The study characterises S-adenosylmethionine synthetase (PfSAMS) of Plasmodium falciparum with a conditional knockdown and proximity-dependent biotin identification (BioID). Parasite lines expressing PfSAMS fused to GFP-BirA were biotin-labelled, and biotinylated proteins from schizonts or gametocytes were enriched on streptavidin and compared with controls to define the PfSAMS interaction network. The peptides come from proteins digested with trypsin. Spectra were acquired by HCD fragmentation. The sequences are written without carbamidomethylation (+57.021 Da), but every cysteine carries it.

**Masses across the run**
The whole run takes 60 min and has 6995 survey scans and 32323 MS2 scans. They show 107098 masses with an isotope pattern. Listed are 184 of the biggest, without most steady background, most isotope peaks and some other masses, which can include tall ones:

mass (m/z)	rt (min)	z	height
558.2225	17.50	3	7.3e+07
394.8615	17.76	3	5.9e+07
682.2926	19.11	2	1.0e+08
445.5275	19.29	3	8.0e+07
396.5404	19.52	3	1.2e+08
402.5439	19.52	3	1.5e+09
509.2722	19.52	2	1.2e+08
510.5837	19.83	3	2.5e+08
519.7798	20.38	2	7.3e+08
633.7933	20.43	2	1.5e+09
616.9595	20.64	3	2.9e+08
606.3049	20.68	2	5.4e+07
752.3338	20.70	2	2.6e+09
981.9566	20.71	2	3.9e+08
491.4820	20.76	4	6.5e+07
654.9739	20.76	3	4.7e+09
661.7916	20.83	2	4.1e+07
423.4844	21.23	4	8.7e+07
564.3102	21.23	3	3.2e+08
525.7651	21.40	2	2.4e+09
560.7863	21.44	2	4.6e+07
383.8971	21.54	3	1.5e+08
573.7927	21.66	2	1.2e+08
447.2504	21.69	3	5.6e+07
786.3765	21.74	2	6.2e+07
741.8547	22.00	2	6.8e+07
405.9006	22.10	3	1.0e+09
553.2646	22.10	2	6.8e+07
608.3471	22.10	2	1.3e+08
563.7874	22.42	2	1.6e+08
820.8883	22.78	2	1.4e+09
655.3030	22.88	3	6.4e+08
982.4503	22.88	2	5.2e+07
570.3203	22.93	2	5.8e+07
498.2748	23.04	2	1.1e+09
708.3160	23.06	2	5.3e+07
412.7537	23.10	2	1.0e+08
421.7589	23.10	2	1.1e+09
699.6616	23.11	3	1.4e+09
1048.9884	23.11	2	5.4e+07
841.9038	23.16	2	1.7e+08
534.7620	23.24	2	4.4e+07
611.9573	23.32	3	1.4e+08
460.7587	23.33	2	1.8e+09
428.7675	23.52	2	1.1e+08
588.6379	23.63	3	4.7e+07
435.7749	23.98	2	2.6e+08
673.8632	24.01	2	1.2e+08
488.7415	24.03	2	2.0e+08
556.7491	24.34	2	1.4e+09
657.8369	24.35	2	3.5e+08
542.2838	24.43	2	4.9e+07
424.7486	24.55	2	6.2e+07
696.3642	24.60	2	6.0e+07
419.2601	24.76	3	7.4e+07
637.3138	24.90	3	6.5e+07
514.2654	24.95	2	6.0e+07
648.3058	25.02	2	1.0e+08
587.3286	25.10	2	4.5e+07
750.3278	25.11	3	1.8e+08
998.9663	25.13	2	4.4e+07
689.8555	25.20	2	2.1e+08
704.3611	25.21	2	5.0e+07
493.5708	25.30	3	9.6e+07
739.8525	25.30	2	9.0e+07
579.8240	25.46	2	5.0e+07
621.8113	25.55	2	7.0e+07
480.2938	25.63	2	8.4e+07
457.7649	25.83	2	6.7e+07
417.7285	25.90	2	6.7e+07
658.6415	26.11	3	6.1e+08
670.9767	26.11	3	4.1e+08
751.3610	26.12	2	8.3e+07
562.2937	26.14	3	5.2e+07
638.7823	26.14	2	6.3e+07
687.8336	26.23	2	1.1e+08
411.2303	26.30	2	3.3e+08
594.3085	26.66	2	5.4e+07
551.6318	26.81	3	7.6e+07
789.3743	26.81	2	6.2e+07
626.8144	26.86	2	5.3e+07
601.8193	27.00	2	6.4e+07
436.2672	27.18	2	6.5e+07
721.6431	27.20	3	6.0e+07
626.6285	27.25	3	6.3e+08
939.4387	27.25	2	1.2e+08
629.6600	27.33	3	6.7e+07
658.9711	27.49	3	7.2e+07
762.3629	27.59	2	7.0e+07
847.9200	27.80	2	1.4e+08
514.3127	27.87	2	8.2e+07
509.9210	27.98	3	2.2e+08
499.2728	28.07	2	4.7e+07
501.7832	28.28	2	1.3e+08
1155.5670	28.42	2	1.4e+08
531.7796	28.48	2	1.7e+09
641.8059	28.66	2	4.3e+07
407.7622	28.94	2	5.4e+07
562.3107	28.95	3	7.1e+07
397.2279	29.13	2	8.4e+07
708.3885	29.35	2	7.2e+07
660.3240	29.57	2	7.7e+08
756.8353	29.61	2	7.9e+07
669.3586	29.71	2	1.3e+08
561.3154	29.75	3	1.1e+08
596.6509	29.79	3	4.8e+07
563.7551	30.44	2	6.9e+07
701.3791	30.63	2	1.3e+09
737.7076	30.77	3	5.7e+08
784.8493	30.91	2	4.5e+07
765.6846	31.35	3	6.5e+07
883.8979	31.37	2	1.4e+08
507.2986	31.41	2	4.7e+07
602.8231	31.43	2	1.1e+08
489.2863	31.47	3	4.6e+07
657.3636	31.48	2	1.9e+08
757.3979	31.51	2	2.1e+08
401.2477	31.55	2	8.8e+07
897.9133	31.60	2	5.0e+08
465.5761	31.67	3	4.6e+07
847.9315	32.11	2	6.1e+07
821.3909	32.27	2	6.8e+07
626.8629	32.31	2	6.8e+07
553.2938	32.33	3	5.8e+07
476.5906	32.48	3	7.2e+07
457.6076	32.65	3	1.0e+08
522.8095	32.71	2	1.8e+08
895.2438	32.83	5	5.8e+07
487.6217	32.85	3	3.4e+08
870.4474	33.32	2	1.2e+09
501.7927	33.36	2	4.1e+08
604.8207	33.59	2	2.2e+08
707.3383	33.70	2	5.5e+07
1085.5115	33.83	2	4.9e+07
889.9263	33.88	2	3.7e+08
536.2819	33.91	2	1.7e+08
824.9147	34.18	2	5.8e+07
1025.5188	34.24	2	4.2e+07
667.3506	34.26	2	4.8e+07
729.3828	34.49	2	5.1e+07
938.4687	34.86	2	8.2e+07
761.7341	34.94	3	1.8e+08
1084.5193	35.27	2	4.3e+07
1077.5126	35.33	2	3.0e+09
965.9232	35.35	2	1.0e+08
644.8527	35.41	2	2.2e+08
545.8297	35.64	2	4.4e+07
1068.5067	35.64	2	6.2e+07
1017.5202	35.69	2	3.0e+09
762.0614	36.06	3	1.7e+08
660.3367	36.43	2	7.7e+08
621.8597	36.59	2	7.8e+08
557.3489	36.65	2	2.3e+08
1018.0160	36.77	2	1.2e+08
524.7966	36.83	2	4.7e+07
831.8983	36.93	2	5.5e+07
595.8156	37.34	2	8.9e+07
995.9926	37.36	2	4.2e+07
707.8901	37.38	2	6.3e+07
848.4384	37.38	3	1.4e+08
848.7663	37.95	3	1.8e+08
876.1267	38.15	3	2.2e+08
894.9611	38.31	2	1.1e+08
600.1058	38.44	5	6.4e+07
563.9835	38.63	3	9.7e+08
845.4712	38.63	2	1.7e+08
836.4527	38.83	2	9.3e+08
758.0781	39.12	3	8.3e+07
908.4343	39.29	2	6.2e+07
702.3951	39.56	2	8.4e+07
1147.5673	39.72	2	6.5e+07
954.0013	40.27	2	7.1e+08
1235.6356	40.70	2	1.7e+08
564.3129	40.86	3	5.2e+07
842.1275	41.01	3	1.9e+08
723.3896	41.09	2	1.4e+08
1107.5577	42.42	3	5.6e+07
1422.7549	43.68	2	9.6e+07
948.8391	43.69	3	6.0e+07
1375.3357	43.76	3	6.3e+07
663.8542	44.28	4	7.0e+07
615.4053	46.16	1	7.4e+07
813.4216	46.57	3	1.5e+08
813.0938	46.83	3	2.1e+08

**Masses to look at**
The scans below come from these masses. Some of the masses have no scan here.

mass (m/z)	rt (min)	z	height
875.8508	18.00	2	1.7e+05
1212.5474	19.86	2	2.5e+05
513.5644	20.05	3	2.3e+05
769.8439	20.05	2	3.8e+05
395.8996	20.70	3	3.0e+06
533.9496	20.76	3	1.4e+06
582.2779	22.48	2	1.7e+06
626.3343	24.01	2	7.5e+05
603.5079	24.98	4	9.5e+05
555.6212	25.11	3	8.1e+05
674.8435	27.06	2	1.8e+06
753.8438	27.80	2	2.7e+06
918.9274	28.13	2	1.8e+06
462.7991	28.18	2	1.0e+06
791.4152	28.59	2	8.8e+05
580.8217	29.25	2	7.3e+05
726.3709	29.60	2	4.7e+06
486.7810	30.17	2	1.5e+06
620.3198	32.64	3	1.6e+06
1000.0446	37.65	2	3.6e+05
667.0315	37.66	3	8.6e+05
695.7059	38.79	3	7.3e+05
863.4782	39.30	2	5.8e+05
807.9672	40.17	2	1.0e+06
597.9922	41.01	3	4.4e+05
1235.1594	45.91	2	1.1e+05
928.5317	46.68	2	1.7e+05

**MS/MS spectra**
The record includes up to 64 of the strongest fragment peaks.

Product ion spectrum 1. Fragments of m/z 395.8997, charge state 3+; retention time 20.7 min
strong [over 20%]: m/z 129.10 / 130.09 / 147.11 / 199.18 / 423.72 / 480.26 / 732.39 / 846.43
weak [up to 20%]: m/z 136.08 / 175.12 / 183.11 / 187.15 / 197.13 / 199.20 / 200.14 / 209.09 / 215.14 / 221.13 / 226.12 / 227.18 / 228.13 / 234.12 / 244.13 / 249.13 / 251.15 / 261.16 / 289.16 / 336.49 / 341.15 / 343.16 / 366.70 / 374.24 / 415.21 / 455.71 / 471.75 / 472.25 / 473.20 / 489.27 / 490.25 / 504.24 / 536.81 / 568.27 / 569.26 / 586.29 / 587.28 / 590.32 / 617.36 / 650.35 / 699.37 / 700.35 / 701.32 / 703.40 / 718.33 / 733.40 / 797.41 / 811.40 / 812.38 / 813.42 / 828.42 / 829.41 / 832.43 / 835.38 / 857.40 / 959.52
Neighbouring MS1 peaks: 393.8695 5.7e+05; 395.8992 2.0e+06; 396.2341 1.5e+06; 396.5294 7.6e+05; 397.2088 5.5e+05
Potential peptides:
  IIINDKDLNK - confident, 99%
Assigned peaks:
mz,ion
129.10,y1-H2O
130.09,y1-NH3
147.11,y1
199.18,a2
200.14,internal IN-CO
227.18,b2
228.13,internal IN
244.13,y2-NH3
261.16,y2
343.16,internal IND
366.70,y6++
374.24,y3
415.21,y7-NH3++
423.72,y7++
471.75,y8-NH3++
472.25,y4-NH3
473.20,internal NDKD
480.26,y8++
489.27,y4
536.81,y9++
617.36,y5
732.39,y6
828.42,y7-H2O
829.41,y7-NH3
846.43,y7
959.52,y8

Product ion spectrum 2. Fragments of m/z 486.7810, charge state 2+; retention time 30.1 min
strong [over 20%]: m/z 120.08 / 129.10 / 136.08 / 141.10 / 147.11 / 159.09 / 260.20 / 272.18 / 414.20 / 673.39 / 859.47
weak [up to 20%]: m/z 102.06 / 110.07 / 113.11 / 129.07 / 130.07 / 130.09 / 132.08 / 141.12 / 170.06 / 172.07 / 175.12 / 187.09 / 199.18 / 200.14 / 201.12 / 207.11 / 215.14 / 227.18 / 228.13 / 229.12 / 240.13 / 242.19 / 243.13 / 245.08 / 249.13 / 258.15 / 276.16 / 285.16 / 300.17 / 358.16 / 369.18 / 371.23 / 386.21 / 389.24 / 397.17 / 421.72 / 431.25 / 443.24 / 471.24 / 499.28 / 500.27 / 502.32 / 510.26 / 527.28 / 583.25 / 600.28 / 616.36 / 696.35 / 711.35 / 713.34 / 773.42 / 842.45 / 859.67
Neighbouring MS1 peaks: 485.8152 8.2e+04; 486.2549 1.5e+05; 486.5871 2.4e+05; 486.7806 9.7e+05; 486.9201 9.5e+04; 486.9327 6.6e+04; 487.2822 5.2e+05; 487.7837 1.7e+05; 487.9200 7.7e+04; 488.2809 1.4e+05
Potential peptides:
  IWGNLEIK - confident, 99%
Assigned peaks:
mz,ion
102.06,immonium E
129.10,y1-H2O
130.09,y1-NH3
147.11,y1
159.09,immonium W
172.07,internal GN
200.14,internal NL-CO
215.14,internal LE-CO
228.13,internal NL
242.19,y2-H2O
243.13,internal LE
260.20,y2
272.18,a2
285.16,internal GNL
300.17,b2
371.23,y3-H2O
389.24,y3
414.20,internal GNLE
421.72,y7-NH3++
443.24,a4
471.24,b4
502.32,y4
616.36,y5
673.39,y6
859.47,y7

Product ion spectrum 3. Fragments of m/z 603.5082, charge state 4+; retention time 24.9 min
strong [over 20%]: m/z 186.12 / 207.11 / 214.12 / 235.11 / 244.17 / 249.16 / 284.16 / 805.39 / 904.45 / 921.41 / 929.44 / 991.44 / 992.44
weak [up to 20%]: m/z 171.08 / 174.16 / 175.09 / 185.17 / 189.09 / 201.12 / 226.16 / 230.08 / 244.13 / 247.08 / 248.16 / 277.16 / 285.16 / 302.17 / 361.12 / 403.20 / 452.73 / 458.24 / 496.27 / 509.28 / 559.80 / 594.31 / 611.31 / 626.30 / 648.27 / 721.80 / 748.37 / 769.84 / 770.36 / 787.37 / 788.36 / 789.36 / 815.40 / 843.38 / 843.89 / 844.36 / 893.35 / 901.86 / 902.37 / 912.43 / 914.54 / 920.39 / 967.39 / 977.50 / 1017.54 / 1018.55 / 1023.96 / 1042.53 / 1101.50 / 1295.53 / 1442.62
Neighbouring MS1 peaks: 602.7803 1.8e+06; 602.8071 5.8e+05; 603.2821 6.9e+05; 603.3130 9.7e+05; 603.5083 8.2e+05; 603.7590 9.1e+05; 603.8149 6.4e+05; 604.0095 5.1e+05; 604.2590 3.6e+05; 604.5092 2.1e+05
Potential peptides:
  YAMDNMFGDENREDHINDPK - possible, 60%
  something else - possible, 40%
Assigned peaks:
mz,ion
207.11,a2
226.16,y2-H2O
235.11,b2
244.17,y2
769.84,y13++
843.38,y14++

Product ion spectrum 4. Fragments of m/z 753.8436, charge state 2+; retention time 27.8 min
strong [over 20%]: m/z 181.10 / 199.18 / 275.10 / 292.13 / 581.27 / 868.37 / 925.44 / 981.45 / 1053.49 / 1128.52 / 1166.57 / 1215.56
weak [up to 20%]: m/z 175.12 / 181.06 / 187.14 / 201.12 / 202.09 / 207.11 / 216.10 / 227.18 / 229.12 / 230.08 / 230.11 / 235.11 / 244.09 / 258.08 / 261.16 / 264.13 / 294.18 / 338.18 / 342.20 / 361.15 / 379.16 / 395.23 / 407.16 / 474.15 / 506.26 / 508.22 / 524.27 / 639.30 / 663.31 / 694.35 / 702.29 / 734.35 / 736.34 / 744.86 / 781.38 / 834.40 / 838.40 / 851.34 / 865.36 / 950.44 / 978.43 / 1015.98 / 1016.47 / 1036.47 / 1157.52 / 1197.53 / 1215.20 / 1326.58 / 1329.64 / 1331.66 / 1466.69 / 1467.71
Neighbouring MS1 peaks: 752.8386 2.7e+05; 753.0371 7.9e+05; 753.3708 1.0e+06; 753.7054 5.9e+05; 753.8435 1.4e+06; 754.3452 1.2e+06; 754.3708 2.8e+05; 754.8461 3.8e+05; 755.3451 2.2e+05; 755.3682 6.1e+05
Potential peptides:
  YQSFINDDETFK - confident, 99%
Assigned peaks:
mz,ion
207.11,internal SF-CO
216.10,internal QS
230.08,internal ND
235.11,internal SF
261.16,internal FI
264.13,a2
275.10,b2-NH3
292.13,b2
294.18,y2
361.15,b3-H2O
379.16,b3
395.23,y3
474.15,internal NDDE
506.26,y4-H2O
508.22,b4-H2O
524.27,y4
639.30,y5
663.31,y11-H2O++
981.45,y8
1128.52,y9
1197.53,y10-H2O
1215.56,y10
1326.58,y11-NH3
Looks chimeric with: LIDQYGTHYLQSGSLGGEYR/3 at m/z 753.04, with y1 175.12, b2 227.18, y2 338.18, b3 342.20, y5 581.27, y6 694.35, y7 781.38, y8 838.40, y9 925.44, y11 1166.57, y12 1329.64

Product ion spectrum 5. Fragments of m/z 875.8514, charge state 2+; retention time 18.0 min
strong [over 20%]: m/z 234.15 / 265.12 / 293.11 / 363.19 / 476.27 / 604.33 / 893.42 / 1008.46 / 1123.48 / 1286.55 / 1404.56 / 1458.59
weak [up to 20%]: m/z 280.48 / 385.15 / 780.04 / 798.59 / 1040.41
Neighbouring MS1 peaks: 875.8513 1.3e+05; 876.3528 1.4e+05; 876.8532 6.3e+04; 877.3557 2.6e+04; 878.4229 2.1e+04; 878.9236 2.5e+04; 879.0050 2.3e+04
Potential peptides:
  YEGDYDDSSDGAIESK - confident, 99%
Assigned peaks:
mz,ion
234.15,y2
265.12,a2
293.11,b2
363.19,y3
476.27,y4
604.33,y6
893.42,y9
1008.46,y10
1123.48,y11
1286.55,y12
1458.59,y14

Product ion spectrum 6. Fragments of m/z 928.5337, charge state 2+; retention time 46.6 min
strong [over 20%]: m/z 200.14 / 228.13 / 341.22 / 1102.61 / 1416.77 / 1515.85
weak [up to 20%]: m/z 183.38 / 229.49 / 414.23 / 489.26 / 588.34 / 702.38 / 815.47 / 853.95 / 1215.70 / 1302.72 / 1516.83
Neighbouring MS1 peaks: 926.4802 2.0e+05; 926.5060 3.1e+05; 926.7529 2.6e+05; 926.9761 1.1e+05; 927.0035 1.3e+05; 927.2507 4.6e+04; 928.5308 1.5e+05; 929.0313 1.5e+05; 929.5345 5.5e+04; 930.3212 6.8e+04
Potential peptides:
  NIIVNSISSLINVVNEK - confident, 99%
Assigned peaks:
mz,ion
200.14,a2
228.13,b2
341.22,b3
489.26,y4
588.34,y5
702.38,y6
815.47,y7
1102.61,y10
1215.70,y11
1302.72,y12
1416.77,y13
1515.85,y14

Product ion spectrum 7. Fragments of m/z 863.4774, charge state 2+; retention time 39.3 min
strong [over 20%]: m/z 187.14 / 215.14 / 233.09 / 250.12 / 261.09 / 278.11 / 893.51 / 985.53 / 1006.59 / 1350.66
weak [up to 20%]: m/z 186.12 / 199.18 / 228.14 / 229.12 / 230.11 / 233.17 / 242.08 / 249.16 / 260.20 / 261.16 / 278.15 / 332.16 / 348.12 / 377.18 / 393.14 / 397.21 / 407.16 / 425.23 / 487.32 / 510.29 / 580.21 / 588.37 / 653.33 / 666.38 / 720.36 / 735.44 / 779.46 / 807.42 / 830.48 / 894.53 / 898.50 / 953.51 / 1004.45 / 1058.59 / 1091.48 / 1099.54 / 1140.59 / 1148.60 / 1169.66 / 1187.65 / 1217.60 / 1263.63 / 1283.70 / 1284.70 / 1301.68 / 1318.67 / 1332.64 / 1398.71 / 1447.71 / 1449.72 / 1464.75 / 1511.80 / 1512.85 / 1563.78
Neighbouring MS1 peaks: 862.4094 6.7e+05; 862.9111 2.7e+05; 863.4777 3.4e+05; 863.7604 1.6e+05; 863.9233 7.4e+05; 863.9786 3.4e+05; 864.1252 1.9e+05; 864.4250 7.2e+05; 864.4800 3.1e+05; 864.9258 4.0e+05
Potential peptides:
  TLIDNYINIGVISYK - confident, 99%
Assigned peaks:
mz,ion
187.14,a2
215.14,b2
393.14,internal DNY
397.21,y3
510.29,y4
666.38,y6
720.36,b6
779.46,y7
893.51,y8
1006.59,y9
1169.66,y10
1283.70,y11
1284.70,y11 13C
1398.71,y12
1511.80,y13

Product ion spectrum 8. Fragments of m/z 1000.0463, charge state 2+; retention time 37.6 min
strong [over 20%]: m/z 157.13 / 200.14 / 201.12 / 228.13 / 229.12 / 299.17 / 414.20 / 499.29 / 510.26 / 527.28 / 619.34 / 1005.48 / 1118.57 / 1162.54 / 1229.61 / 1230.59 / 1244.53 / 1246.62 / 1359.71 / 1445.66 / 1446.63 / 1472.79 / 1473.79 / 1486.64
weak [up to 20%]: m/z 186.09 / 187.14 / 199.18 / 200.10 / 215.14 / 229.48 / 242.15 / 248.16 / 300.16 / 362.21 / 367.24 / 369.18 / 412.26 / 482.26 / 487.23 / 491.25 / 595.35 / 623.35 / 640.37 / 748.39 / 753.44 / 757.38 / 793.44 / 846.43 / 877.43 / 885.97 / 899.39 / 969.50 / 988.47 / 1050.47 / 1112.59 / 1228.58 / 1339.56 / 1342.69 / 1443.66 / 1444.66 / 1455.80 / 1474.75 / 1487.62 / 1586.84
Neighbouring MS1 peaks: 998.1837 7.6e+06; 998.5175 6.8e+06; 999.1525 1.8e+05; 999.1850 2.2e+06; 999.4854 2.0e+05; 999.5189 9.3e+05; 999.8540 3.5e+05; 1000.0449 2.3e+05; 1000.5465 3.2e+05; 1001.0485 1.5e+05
Potential peptides:
  DIANLILQLQEEKENTK - confident, 99%
Assigned peaks:
mz,ion
186.09,internal AN
200.14,internal NL-CO
201.12,a2
228.13,internal NL
229.12,b2
242.15,internal LQ
248.16,y2
299.17,internal IAN
300.16,b3
362.21,y3
414.20,b4
491.25,y4
499.29,a5
510.26,b5-NH3
527.28,b5
619.34,y5
623.35,b6-NH3
640.37,b6
748.39,y6
753.44,b7
793.44,y13++
877.43,y7
885.97,y15++
988.47,y8-NH3
1005.48,y8
1118.57,y9
1229.61,y10-NH3
1246.62,y10
1342.69,y11-NH3
1359.71,y11
1455.80,y12-NH3
1472.79,y12
1473.79,y12 13C

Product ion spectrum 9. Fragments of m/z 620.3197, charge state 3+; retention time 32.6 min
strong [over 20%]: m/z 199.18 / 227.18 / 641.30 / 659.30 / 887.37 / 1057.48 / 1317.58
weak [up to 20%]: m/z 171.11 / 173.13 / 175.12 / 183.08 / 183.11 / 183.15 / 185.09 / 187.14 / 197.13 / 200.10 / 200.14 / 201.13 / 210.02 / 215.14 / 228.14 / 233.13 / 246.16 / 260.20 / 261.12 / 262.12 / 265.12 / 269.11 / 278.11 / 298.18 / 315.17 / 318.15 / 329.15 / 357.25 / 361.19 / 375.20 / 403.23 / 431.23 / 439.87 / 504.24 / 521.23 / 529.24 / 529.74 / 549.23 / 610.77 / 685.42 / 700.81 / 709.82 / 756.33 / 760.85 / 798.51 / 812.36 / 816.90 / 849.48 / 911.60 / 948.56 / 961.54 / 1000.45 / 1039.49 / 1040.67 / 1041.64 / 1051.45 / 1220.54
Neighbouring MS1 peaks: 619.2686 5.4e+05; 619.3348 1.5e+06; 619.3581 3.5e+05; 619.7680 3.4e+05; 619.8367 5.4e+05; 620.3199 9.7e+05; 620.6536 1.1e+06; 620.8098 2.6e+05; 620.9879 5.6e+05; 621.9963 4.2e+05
Potential peptides:
  LILTTPYGIMDHEEAR - confident, 99%
Assigned peaks:
mz,ion
171.11,internal GI
175.12,y1
187.14,internal LT-CO
197.13,internal LT-H2O
199.18,a2
215.14,internal LT
227.18,b2
233.13,internal PY-CO
246.16,y2
261.12,internal PY
318.15,internal PYG
375.20,y3
431.23,internal PYGI
504.24,y4
529.24,y9++
610.77,y10++
641.30,y5
659.30,y11++
700.81,y12-H2O++
709.82,y12++
756.33,y6
816.90,y14++
887.37,y7
1000.45,y8
1057.48,y9
1220.54,y10
1317.58,y11

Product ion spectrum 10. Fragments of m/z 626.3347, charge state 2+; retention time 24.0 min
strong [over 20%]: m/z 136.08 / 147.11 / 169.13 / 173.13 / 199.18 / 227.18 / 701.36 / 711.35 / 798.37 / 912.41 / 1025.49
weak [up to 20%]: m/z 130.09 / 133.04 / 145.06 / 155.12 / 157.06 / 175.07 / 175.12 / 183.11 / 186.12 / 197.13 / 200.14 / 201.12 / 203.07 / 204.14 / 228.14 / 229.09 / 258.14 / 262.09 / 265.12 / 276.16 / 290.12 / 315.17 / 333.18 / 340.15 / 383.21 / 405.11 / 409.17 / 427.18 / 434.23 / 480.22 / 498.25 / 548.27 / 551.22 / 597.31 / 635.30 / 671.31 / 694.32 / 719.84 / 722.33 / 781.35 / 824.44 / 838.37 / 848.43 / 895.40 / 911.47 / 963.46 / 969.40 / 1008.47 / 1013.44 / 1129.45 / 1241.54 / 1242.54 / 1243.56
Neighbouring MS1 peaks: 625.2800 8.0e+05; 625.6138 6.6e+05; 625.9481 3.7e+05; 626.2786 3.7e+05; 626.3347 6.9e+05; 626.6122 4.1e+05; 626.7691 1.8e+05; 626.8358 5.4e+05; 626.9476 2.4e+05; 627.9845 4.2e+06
Potential peptides:
  ILLNYSNTEGK - confident, 99%
Assigned peaks:
mz,ion
130.09,y1-NH3
136.08,immonium Y
147.11,y1
186.12,y2-H2O
199.18,a2
200.14,internal LN-CO
204.14,y2
227.18,b2
228.14,internal LN
315.17,y3-H2O
333.18,y3
434.23,y4
548.27,y5
635.30,y6
781.35,y7-NH3
798.37,y7
912.41,y8
1008.47,y9-NH3
1025.49,y9

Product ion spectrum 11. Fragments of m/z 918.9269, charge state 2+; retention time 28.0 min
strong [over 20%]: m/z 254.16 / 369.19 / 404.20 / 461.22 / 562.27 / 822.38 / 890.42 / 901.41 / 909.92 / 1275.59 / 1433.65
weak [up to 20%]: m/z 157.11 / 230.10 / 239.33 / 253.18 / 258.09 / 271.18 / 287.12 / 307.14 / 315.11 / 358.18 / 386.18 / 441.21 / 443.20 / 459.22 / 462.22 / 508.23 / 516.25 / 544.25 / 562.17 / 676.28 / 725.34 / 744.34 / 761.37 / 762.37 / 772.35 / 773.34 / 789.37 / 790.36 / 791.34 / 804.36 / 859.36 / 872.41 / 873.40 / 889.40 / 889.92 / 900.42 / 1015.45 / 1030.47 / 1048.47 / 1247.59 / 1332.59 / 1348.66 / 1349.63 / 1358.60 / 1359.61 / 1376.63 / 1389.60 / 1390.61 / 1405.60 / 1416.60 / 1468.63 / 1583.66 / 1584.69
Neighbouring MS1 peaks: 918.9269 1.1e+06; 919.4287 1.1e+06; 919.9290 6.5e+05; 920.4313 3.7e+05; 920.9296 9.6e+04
Potential peptides: not identified

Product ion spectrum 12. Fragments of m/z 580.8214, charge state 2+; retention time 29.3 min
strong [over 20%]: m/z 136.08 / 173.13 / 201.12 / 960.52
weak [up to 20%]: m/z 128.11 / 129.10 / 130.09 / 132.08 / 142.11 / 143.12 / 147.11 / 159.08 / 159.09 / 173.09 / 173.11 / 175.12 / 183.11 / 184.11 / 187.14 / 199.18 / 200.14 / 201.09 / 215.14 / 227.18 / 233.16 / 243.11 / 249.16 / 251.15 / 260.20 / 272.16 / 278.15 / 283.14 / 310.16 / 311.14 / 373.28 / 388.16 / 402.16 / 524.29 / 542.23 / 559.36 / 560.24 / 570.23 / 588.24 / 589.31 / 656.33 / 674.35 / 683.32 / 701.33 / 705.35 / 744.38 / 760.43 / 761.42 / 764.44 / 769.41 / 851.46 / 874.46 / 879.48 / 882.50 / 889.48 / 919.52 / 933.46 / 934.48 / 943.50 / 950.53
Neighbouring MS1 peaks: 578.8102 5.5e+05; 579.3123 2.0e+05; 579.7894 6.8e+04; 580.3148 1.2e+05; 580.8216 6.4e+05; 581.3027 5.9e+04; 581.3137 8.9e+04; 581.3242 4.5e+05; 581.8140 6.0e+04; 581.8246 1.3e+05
Potential peptides:
  TVAENSWILK - confident, 99%
Assigned peaks:
mz,ion
129.10,y1-H2O
130.09,y1-NH3
147.11,y1
159.09,immonium W
173.09,internal AE-CO
173.13,a2
183.11,b2-H2O
199.18,internal IL-CO
201.09,internal AE
201.12,b2
227.18,internal IL
260.20,y2
272.16,b3
373.28,y3
388.16,internal NSW
402.16,internal AENS
559.36,y4
760.43,y6
889.48,y7
960.52,y8

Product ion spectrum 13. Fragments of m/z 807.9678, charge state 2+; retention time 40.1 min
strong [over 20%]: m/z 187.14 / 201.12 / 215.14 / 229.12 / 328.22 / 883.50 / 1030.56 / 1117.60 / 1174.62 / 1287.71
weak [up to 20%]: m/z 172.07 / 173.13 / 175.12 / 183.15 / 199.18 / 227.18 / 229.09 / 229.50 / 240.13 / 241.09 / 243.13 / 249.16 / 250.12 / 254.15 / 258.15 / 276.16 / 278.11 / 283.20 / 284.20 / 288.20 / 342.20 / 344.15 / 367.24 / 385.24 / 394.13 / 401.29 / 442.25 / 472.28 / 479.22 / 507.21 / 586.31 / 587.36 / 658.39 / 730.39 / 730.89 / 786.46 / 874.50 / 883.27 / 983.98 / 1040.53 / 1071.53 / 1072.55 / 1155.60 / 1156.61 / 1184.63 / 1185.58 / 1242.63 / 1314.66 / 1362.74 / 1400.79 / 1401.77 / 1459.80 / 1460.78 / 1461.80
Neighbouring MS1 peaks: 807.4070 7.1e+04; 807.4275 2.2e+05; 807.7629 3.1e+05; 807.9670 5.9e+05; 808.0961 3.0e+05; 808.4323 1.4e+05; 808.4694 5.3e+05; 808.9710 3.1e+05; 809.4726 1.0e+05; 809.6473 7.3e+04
Potential peptides:
  TLILGSFPQAGEILR - confident, 99%
Assigned peaks:
mz,ion
175.12,y1
187.14,a2
199.18,internal LI-CO
215.14,b2
227.18,internal LI
240.13,internal LGS-H2O
243.13,internal EI
258.15,internal LGS
288.20,y2
328.22,b3
401.29,y3
442.25,y8++
587.36,y5
658.39,y6
883.50,y8
1030.56,y9
1117.60,y10
1156.61,y11-H2O
1174.62,y11
1287.71,y12
1400.79,y13

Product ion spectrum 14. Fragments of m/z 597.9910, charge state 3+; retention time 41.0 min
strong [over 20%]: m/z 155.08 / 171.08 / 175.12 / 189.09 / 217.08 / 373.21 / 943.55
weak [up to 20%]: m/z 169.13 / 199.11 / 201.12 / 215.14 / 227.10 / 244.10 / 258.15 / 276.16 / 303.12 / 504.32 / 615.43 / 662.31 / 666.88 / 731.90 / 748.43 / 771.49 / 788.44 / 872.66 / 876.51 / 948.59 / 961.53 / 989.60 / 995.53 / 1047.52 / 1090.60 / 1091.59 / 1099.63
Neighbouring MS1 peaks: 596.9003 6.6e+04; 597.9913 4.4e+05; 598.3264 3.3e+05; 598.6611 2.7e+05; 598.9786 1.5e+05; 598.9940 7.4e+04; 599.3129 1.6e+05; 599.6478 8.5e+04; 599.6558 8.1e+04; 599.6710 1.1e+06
Potential peptides:
  TDLMENVIKYVIPEK - confident, 99%
Assigned peaks:
mz,ion
189.09,a2
199.11,internal PE-CO
217.08,b2
227.10,internal PE
244.10,internal EN
258.15,y2-H2O
276.16,y2
373.21,y3
504.32,internal VIKY
731.90,y12++
748.43,y6
788.44,y13++
876.51,y7
989.60,y8

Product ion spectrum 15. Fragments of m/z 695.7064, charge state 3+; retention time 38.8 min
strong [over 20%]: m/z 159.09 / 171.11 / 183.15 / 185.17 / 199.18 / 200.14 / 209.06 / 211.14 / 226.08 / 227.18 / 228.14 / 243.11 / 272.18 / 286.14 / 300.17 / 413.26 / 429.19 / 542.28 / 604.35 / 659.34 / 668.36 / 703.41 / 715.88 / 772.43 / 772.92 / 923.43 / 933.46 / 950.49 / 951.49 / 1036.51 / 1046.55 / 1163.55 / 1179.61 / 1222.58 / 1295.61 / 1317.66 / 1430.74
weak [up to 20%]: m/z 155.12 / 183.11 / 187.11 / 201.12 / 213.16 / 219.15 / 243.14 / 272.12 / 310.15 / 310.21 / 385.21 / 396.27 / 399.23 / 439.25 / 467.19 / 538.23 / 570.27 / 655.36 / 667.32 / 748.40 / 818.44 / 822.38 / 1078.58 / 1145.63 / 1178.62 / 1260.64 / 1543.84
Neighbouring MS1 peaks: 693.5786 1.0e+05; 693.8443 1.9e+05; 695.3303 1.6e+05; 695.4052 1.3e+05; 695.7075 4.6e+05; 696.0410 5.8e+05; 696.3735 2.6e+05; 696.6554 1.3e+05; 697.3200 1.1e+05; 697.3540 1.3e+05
Potential peptides:
  NQWILIGDVIDDVNTNKK - confident, 99%
Assigned peaks:
mz,ion
159.09,immonium W
226.08,b2-NH3
243.11,b2
272.12,internal GDV
286.14,internal IGD
385.21,internal IGDV
399.23,internal LIGD
413.26,internal WIL
429.19,b3
542.28,b4
604.35,y5
655.36,b5
659.34,y12++
703.41,y6
715.88,y13++
772.43,y14++
772.92,y14++ 13C
818.44,y7
933.46,y8
1046.55,y9
1145.63,y10
1260.64,y11
1317.66,y12
1430.74,y13
1543.84,y14

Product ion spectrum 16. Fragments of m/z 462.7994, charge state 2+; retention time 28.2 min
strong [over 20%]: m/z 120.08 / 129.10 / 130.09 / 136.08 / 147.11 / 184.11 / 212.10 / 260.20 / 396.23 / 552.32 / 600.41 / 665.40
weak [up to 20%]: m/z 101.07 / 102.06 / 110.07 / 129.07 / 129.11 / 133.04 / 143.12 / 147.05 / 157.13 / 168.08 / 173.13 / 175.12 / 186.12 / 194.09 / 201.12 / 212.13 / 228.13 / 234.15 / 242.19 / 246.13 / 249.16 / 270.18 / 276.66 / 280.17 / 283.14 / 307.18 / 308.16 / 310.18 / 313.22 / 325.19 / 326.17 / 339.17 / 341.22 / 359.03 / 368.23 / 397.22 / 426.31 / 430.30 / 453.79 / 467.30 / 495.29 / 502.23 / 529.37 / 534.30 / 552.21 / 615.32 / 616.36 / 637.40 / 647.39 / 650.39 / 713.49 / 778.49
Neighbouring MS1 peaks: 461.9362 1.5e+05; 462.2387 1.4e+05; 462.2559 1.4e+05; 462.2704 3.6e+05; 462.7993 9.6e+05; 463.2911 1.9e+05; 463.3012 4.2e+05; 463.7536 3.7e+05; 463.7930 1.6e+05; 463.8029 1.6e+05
Potential peptides:
  LNPIINIK - possible, 50%
  GLGIPNIIK - unlikely, 10%
  something else - possible, 40%
Assigned peaks, taking the likeliest candidate:
mz,ion
129.10,y1-H2O
130.09,y1-NH3
147.11,y1
228.13,b2
242.19,y2-H2O
260.20,y2
307.18,b3-H2O
308.16,b3-NH3
325.19,b3
341.22,internal IIN
453.79,parent-H2O++
600.41,y5
637.40,a6
647.39,b6-H2O
665.40,b6
778.49,b7

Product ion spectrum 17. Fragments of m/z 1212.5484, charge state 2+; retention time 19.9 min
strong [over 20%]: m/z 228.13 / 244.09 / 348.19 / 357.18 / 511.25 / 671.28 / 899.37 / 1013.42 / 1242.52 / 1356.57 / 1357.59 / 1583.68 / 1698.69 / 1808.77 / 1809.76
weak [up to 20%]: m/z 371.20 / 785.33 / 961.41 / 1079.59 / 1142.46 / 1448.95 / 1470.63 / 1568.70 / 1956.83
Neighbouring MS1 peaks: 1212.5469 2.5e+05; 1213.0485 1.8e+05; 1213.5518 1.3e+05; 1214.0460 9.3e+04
Potential peptides:
  INEIEQNNLNTQNNNCYSNK - confident, 99%
Assigned peaks:
mz,ion
228.13,b2
244.09,internal NE
348.19,y3
357.18,b3
511.25,y4
671.28,y5
785.33,y6
899.37,y7
1013.42,y8
1242.52,y10
1356.57,y11
1583.68,y13
1808.77,y15-NH3

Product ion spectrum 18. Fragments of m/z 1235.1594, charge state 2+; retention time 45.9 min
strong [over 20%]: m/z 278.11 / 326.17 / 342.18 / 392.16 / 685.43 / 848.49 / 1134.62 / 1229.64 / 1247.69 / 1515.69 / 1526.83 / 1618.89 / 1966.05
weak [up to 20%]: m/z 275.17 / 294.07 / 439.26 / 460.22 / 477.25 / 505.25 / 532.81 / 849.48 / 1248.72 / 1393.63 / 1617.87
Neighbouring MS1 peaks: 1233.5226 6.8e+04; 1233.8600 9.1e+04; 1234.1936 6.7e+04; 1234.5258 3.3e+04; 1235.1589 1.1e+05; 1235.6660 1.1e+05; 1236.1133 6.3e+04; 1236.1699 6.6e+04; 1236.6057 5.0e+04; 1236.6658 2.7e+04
Potential peptides:
  YNNIFSIEQILGTQYPSILQK - probable, 90%
Assigned peaks:
mz,ion
275.17,y2
278.11,b2
342.18,internal NNI
392.16,b3
505.25,b4
685.43,y6
848.49,y7
1134.62,y10
1247.69,y11
1617.87,y14

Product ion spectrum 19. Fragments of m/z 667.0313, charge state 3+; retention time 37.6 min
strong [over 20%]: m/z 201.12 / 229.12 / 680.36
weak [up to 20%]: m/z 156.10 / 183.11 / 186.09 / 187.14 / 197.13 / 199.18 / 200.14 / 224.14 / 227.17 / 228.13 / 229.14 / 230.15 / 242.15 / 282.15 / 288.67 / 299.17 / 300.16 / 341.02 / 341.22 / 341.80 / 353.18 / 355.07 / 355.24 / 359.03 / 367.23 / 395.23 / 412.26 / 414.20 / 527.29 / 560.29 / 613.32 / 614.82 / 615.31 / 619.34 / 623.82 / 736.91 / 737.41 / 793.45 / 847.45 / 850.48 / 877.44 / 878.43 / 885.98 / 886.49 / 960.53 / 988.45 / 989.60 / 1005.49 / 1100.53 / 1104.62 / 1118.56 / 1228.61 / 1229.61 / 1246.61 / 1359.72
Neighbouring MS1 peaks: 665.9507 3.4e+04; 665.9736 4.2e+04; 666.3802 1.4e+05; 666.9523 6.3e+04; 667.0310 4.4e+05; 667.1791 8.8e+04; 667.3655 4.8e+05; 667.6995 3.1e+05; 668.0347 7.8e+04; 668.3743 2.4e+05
Same neutral mass as scan 8, at another charge and at about the same time. Shared peaks include that scan's y5, y7, y8, y9, y10, y11, y13++ and y15++.
Potential peptides:
  DIANLILQLQEEKENTK - confident, 99%
Assigned peaks:
mz,ion
186.09,internal AN
199.18,internal LI-CO
200.14,internal NL-CO
201.12,a2
227.17,internal LI
228.13,internal NL
229.12,b2
230.15,y2-H2O
242.15,internal LQ
282.15,b3-H2O
299.17,internal IAN
300.16,b3
341.22,internal NLI
355.24,internal ILQ
412.26,internal IANL
414.20,b4
527.29,b5
614.82,y10-H2O++
615.31,y10-NH3++
619.34,y5
623.82,y10++
680.36,y11++
736.91,y12++
737.41,y12++ 13C
793.45,y13++
850.48,y14++
877.44,y7
885.98,y15++
886.49,y15++ 13C
988.45,y8-NH3
1005.49,y8
1104.62,b10-H2O
1118.56,y9
1228.61,y10-H2O
1229.61,y10-NH3
1246.61,y10
1359.72,y11

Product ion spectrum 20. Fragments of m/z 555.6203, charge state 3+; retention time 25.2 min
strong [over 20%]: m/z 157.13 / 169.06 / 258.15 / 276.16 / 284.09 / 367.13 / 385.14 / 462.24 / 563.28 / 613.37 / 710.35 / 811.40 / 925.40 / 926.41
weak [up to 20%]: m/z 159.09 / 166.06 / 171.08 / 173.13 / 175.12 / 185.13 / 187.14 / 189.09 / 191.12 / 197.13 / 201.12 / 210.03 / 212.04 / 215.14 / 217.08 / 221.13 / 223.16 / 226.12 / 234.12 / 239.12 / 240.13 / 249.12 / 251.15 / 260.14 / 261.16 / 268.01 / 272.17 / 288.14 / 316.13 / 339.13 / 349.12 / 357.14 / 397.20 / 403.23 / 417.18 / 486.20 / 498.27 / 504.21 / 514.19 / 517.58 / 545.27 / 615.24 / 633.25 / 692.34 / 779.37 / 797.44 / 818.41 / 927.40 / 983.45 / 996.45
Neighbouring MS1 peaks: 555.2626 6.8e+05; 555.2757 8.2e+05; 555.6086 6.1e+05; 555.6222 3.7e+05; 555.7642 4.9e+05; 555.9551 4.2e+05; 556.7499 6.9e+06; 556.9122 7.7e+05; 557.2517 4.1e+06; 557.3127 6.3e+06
Potential peptides:
  ELNCTIHTVVPEPR - probable, 90%
Assigned peaks:
mz,ion
175.12,y1
215.14,a2
272.17,y2
498.27,y4
797.44,y7

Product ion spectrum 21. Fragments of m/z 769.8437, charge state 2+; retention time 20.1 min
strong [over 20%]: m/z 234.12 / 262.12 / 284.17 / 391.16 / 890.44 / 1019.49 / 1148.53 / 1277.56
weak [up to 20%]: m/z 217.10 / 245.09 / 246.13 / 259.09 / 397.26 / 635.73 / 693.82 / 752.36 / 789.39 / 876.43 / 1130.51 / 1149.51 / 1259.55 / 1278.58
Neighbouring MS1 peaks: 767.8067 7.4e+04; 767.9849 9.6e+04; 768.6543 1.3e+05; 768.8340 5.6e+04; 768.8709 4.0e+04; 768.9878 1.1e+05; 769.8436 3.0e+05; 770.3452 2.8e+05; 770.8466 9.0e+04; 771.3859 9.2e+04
Potential peptides:
  NFEEETNYDIHK - confident, 99%
Assigned peaks:
mz,ion
234.12,a2
245.09,b2-NH3
259.09,internal EE
262.12,b2
284.17,y2
391.16,b3
397.26,y3
789.39,y6
890.44,y7
1019.49,y8
1130.51,y9-H2O
1148.53,y9
1259.55,y10-H2O
1277.56,y10

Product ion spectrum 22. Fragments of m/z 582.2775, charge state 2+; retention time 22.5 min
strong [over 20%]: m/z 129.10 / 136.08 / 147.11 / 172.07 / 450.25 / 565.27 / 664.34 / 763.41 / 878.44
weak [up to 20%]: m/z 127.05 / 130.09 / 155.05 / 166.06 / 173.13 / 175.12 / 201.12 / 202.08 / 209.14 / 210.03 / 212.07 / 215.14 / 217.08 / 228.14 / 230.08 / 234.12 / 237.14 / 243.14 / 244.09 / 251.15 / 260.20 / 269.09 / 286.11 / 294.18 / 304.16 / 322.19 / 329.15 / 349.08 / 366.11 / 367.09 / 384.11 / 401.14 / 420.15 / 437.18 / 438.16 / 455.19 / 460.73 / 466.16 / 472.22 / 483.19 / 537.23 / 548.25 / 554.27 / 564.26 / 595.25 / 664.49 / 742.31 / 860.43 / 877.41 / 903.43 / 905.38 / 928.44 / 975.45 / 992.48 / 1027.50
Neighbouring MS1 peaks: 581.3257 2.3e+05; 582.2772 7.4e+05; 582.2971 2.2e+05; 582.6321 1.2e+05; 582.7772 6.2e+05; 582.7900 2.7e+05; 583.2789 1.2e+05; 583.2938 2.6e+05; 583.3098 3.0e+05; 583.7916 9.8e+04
Potential peptides:
  GNNDVVDGAFR - confident, 99%
Assigned peaks:
mz,ion
155.05,b2-NH3
172.07,b2
175.12,y1
202.08,internal ND-CO
230.08,internal ND
244.09,internal DGA
269.09,b3-NH3
286.11,b3
322.19,y2
329.15,internal NDV
384.11,b4-NH3
401.14,b4
450.25,y4
483.19,b5-NH3
565.27,y5
664.34,y6
763.41,y7
860.43,y8-H2O
878.44,y8
975.45,y9-NH3
992.48,y9

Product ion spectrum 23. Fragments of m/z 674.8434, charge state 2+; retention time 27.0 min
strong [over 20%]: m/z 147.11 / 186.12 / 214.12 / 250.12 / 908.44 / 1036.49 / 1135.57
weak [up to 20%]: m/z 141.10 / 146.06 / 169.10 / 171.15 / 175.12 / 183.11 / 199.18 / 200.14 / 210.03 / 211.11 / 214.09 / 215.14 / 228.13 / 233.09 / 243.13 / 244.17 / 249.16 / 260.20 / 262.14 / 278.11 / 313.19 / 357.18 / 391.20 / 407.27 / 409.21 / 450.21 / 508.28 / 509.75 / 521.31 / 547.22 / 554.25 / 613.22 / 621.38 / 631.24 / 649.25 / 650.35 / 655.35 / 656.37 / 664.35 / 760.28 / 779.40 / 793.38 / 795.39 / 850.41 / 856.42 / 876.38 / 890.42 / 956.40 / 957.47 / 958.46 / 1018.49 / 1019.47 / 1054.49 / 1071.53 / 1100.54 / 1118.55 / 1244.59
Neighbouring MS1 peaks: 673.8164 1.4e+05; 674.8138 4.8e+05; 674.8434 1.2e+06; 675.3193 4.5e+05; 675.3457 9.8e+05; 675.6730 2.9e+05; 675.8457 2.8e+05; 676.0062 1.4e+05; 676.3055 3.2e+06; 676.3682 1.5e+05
Potential peptides:
  NVVQEEENFIK - confident, 99%
Assigned peaks:
mz,ion
147.11,y1
186.12,a2
200.14,internal VQ-CO
214.12,b2
228.13,internal VQ
260.20,y2
313.19,b3
357.18,internal VQE
407.27,y3
509.75,y8-H2O++
521.31,y4
650.35,y5
779.40,y6
890.42,y7-H2O
908.44,y7
1018.49,y8-H2O
1019.47,y8-NH3
1036.49,y8
1118.55,y9-NH3
1135.57,y9
Looks chimeric with: NYNTSNFVFDK/2 at m/z 674.81, with b2 278.11, y3 409.21, y4 508.28, y5 655.35, y7 856.42, y8 957.47

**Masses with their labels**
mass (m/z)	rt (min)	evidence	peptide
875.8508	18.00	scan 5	YEGDYDDSSDGAIESK
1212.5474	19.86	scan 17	INEIEQNNLNTQNNNCYSNK
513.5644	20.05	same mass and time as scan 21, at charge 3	NFEEETNYDIHK
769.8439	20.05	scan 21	NFEEETNYDIHK
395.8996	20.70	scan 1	IIINDKDLNK
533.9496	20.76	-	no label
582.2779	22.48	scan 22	GNNDVVDGAFR
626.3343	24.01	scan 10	ILLNYSNTEGK
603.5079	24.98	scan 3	YAMDNMFGDENREDHINDPK (uncertain)
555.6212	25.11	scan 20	ELNCTIHTVVPEPR
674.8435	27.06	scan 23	NVVQEEENFIK
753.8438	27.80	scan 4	YQSFINDDETFK
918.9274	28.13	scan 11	no label
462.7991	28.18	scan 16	LNPIINIK (only a guess)
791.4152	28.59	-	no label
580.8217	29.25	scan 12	TVAENSWILK
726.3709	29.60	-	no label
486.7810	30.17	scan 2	IWGNLEIK
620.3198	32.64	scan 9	LILTTPYGIMDHEEAR
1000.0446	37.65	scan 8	DIANLILQLQEEKENTK
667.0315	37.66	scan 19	DIANLILQLQEEKENTK
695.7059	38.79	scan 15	NQWILIGDVIDDVNTNKK
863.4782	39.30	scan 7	TLIDNYINIGVISYK
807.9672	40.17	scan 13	TLILGSFPQAGEILR
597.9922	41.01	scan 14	TDLMENVIKYVIPEK
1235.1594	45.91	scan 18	YNNIFSIEQILGTQYPSILQK
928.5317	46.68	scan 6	NIIVNSISSLINVVNEK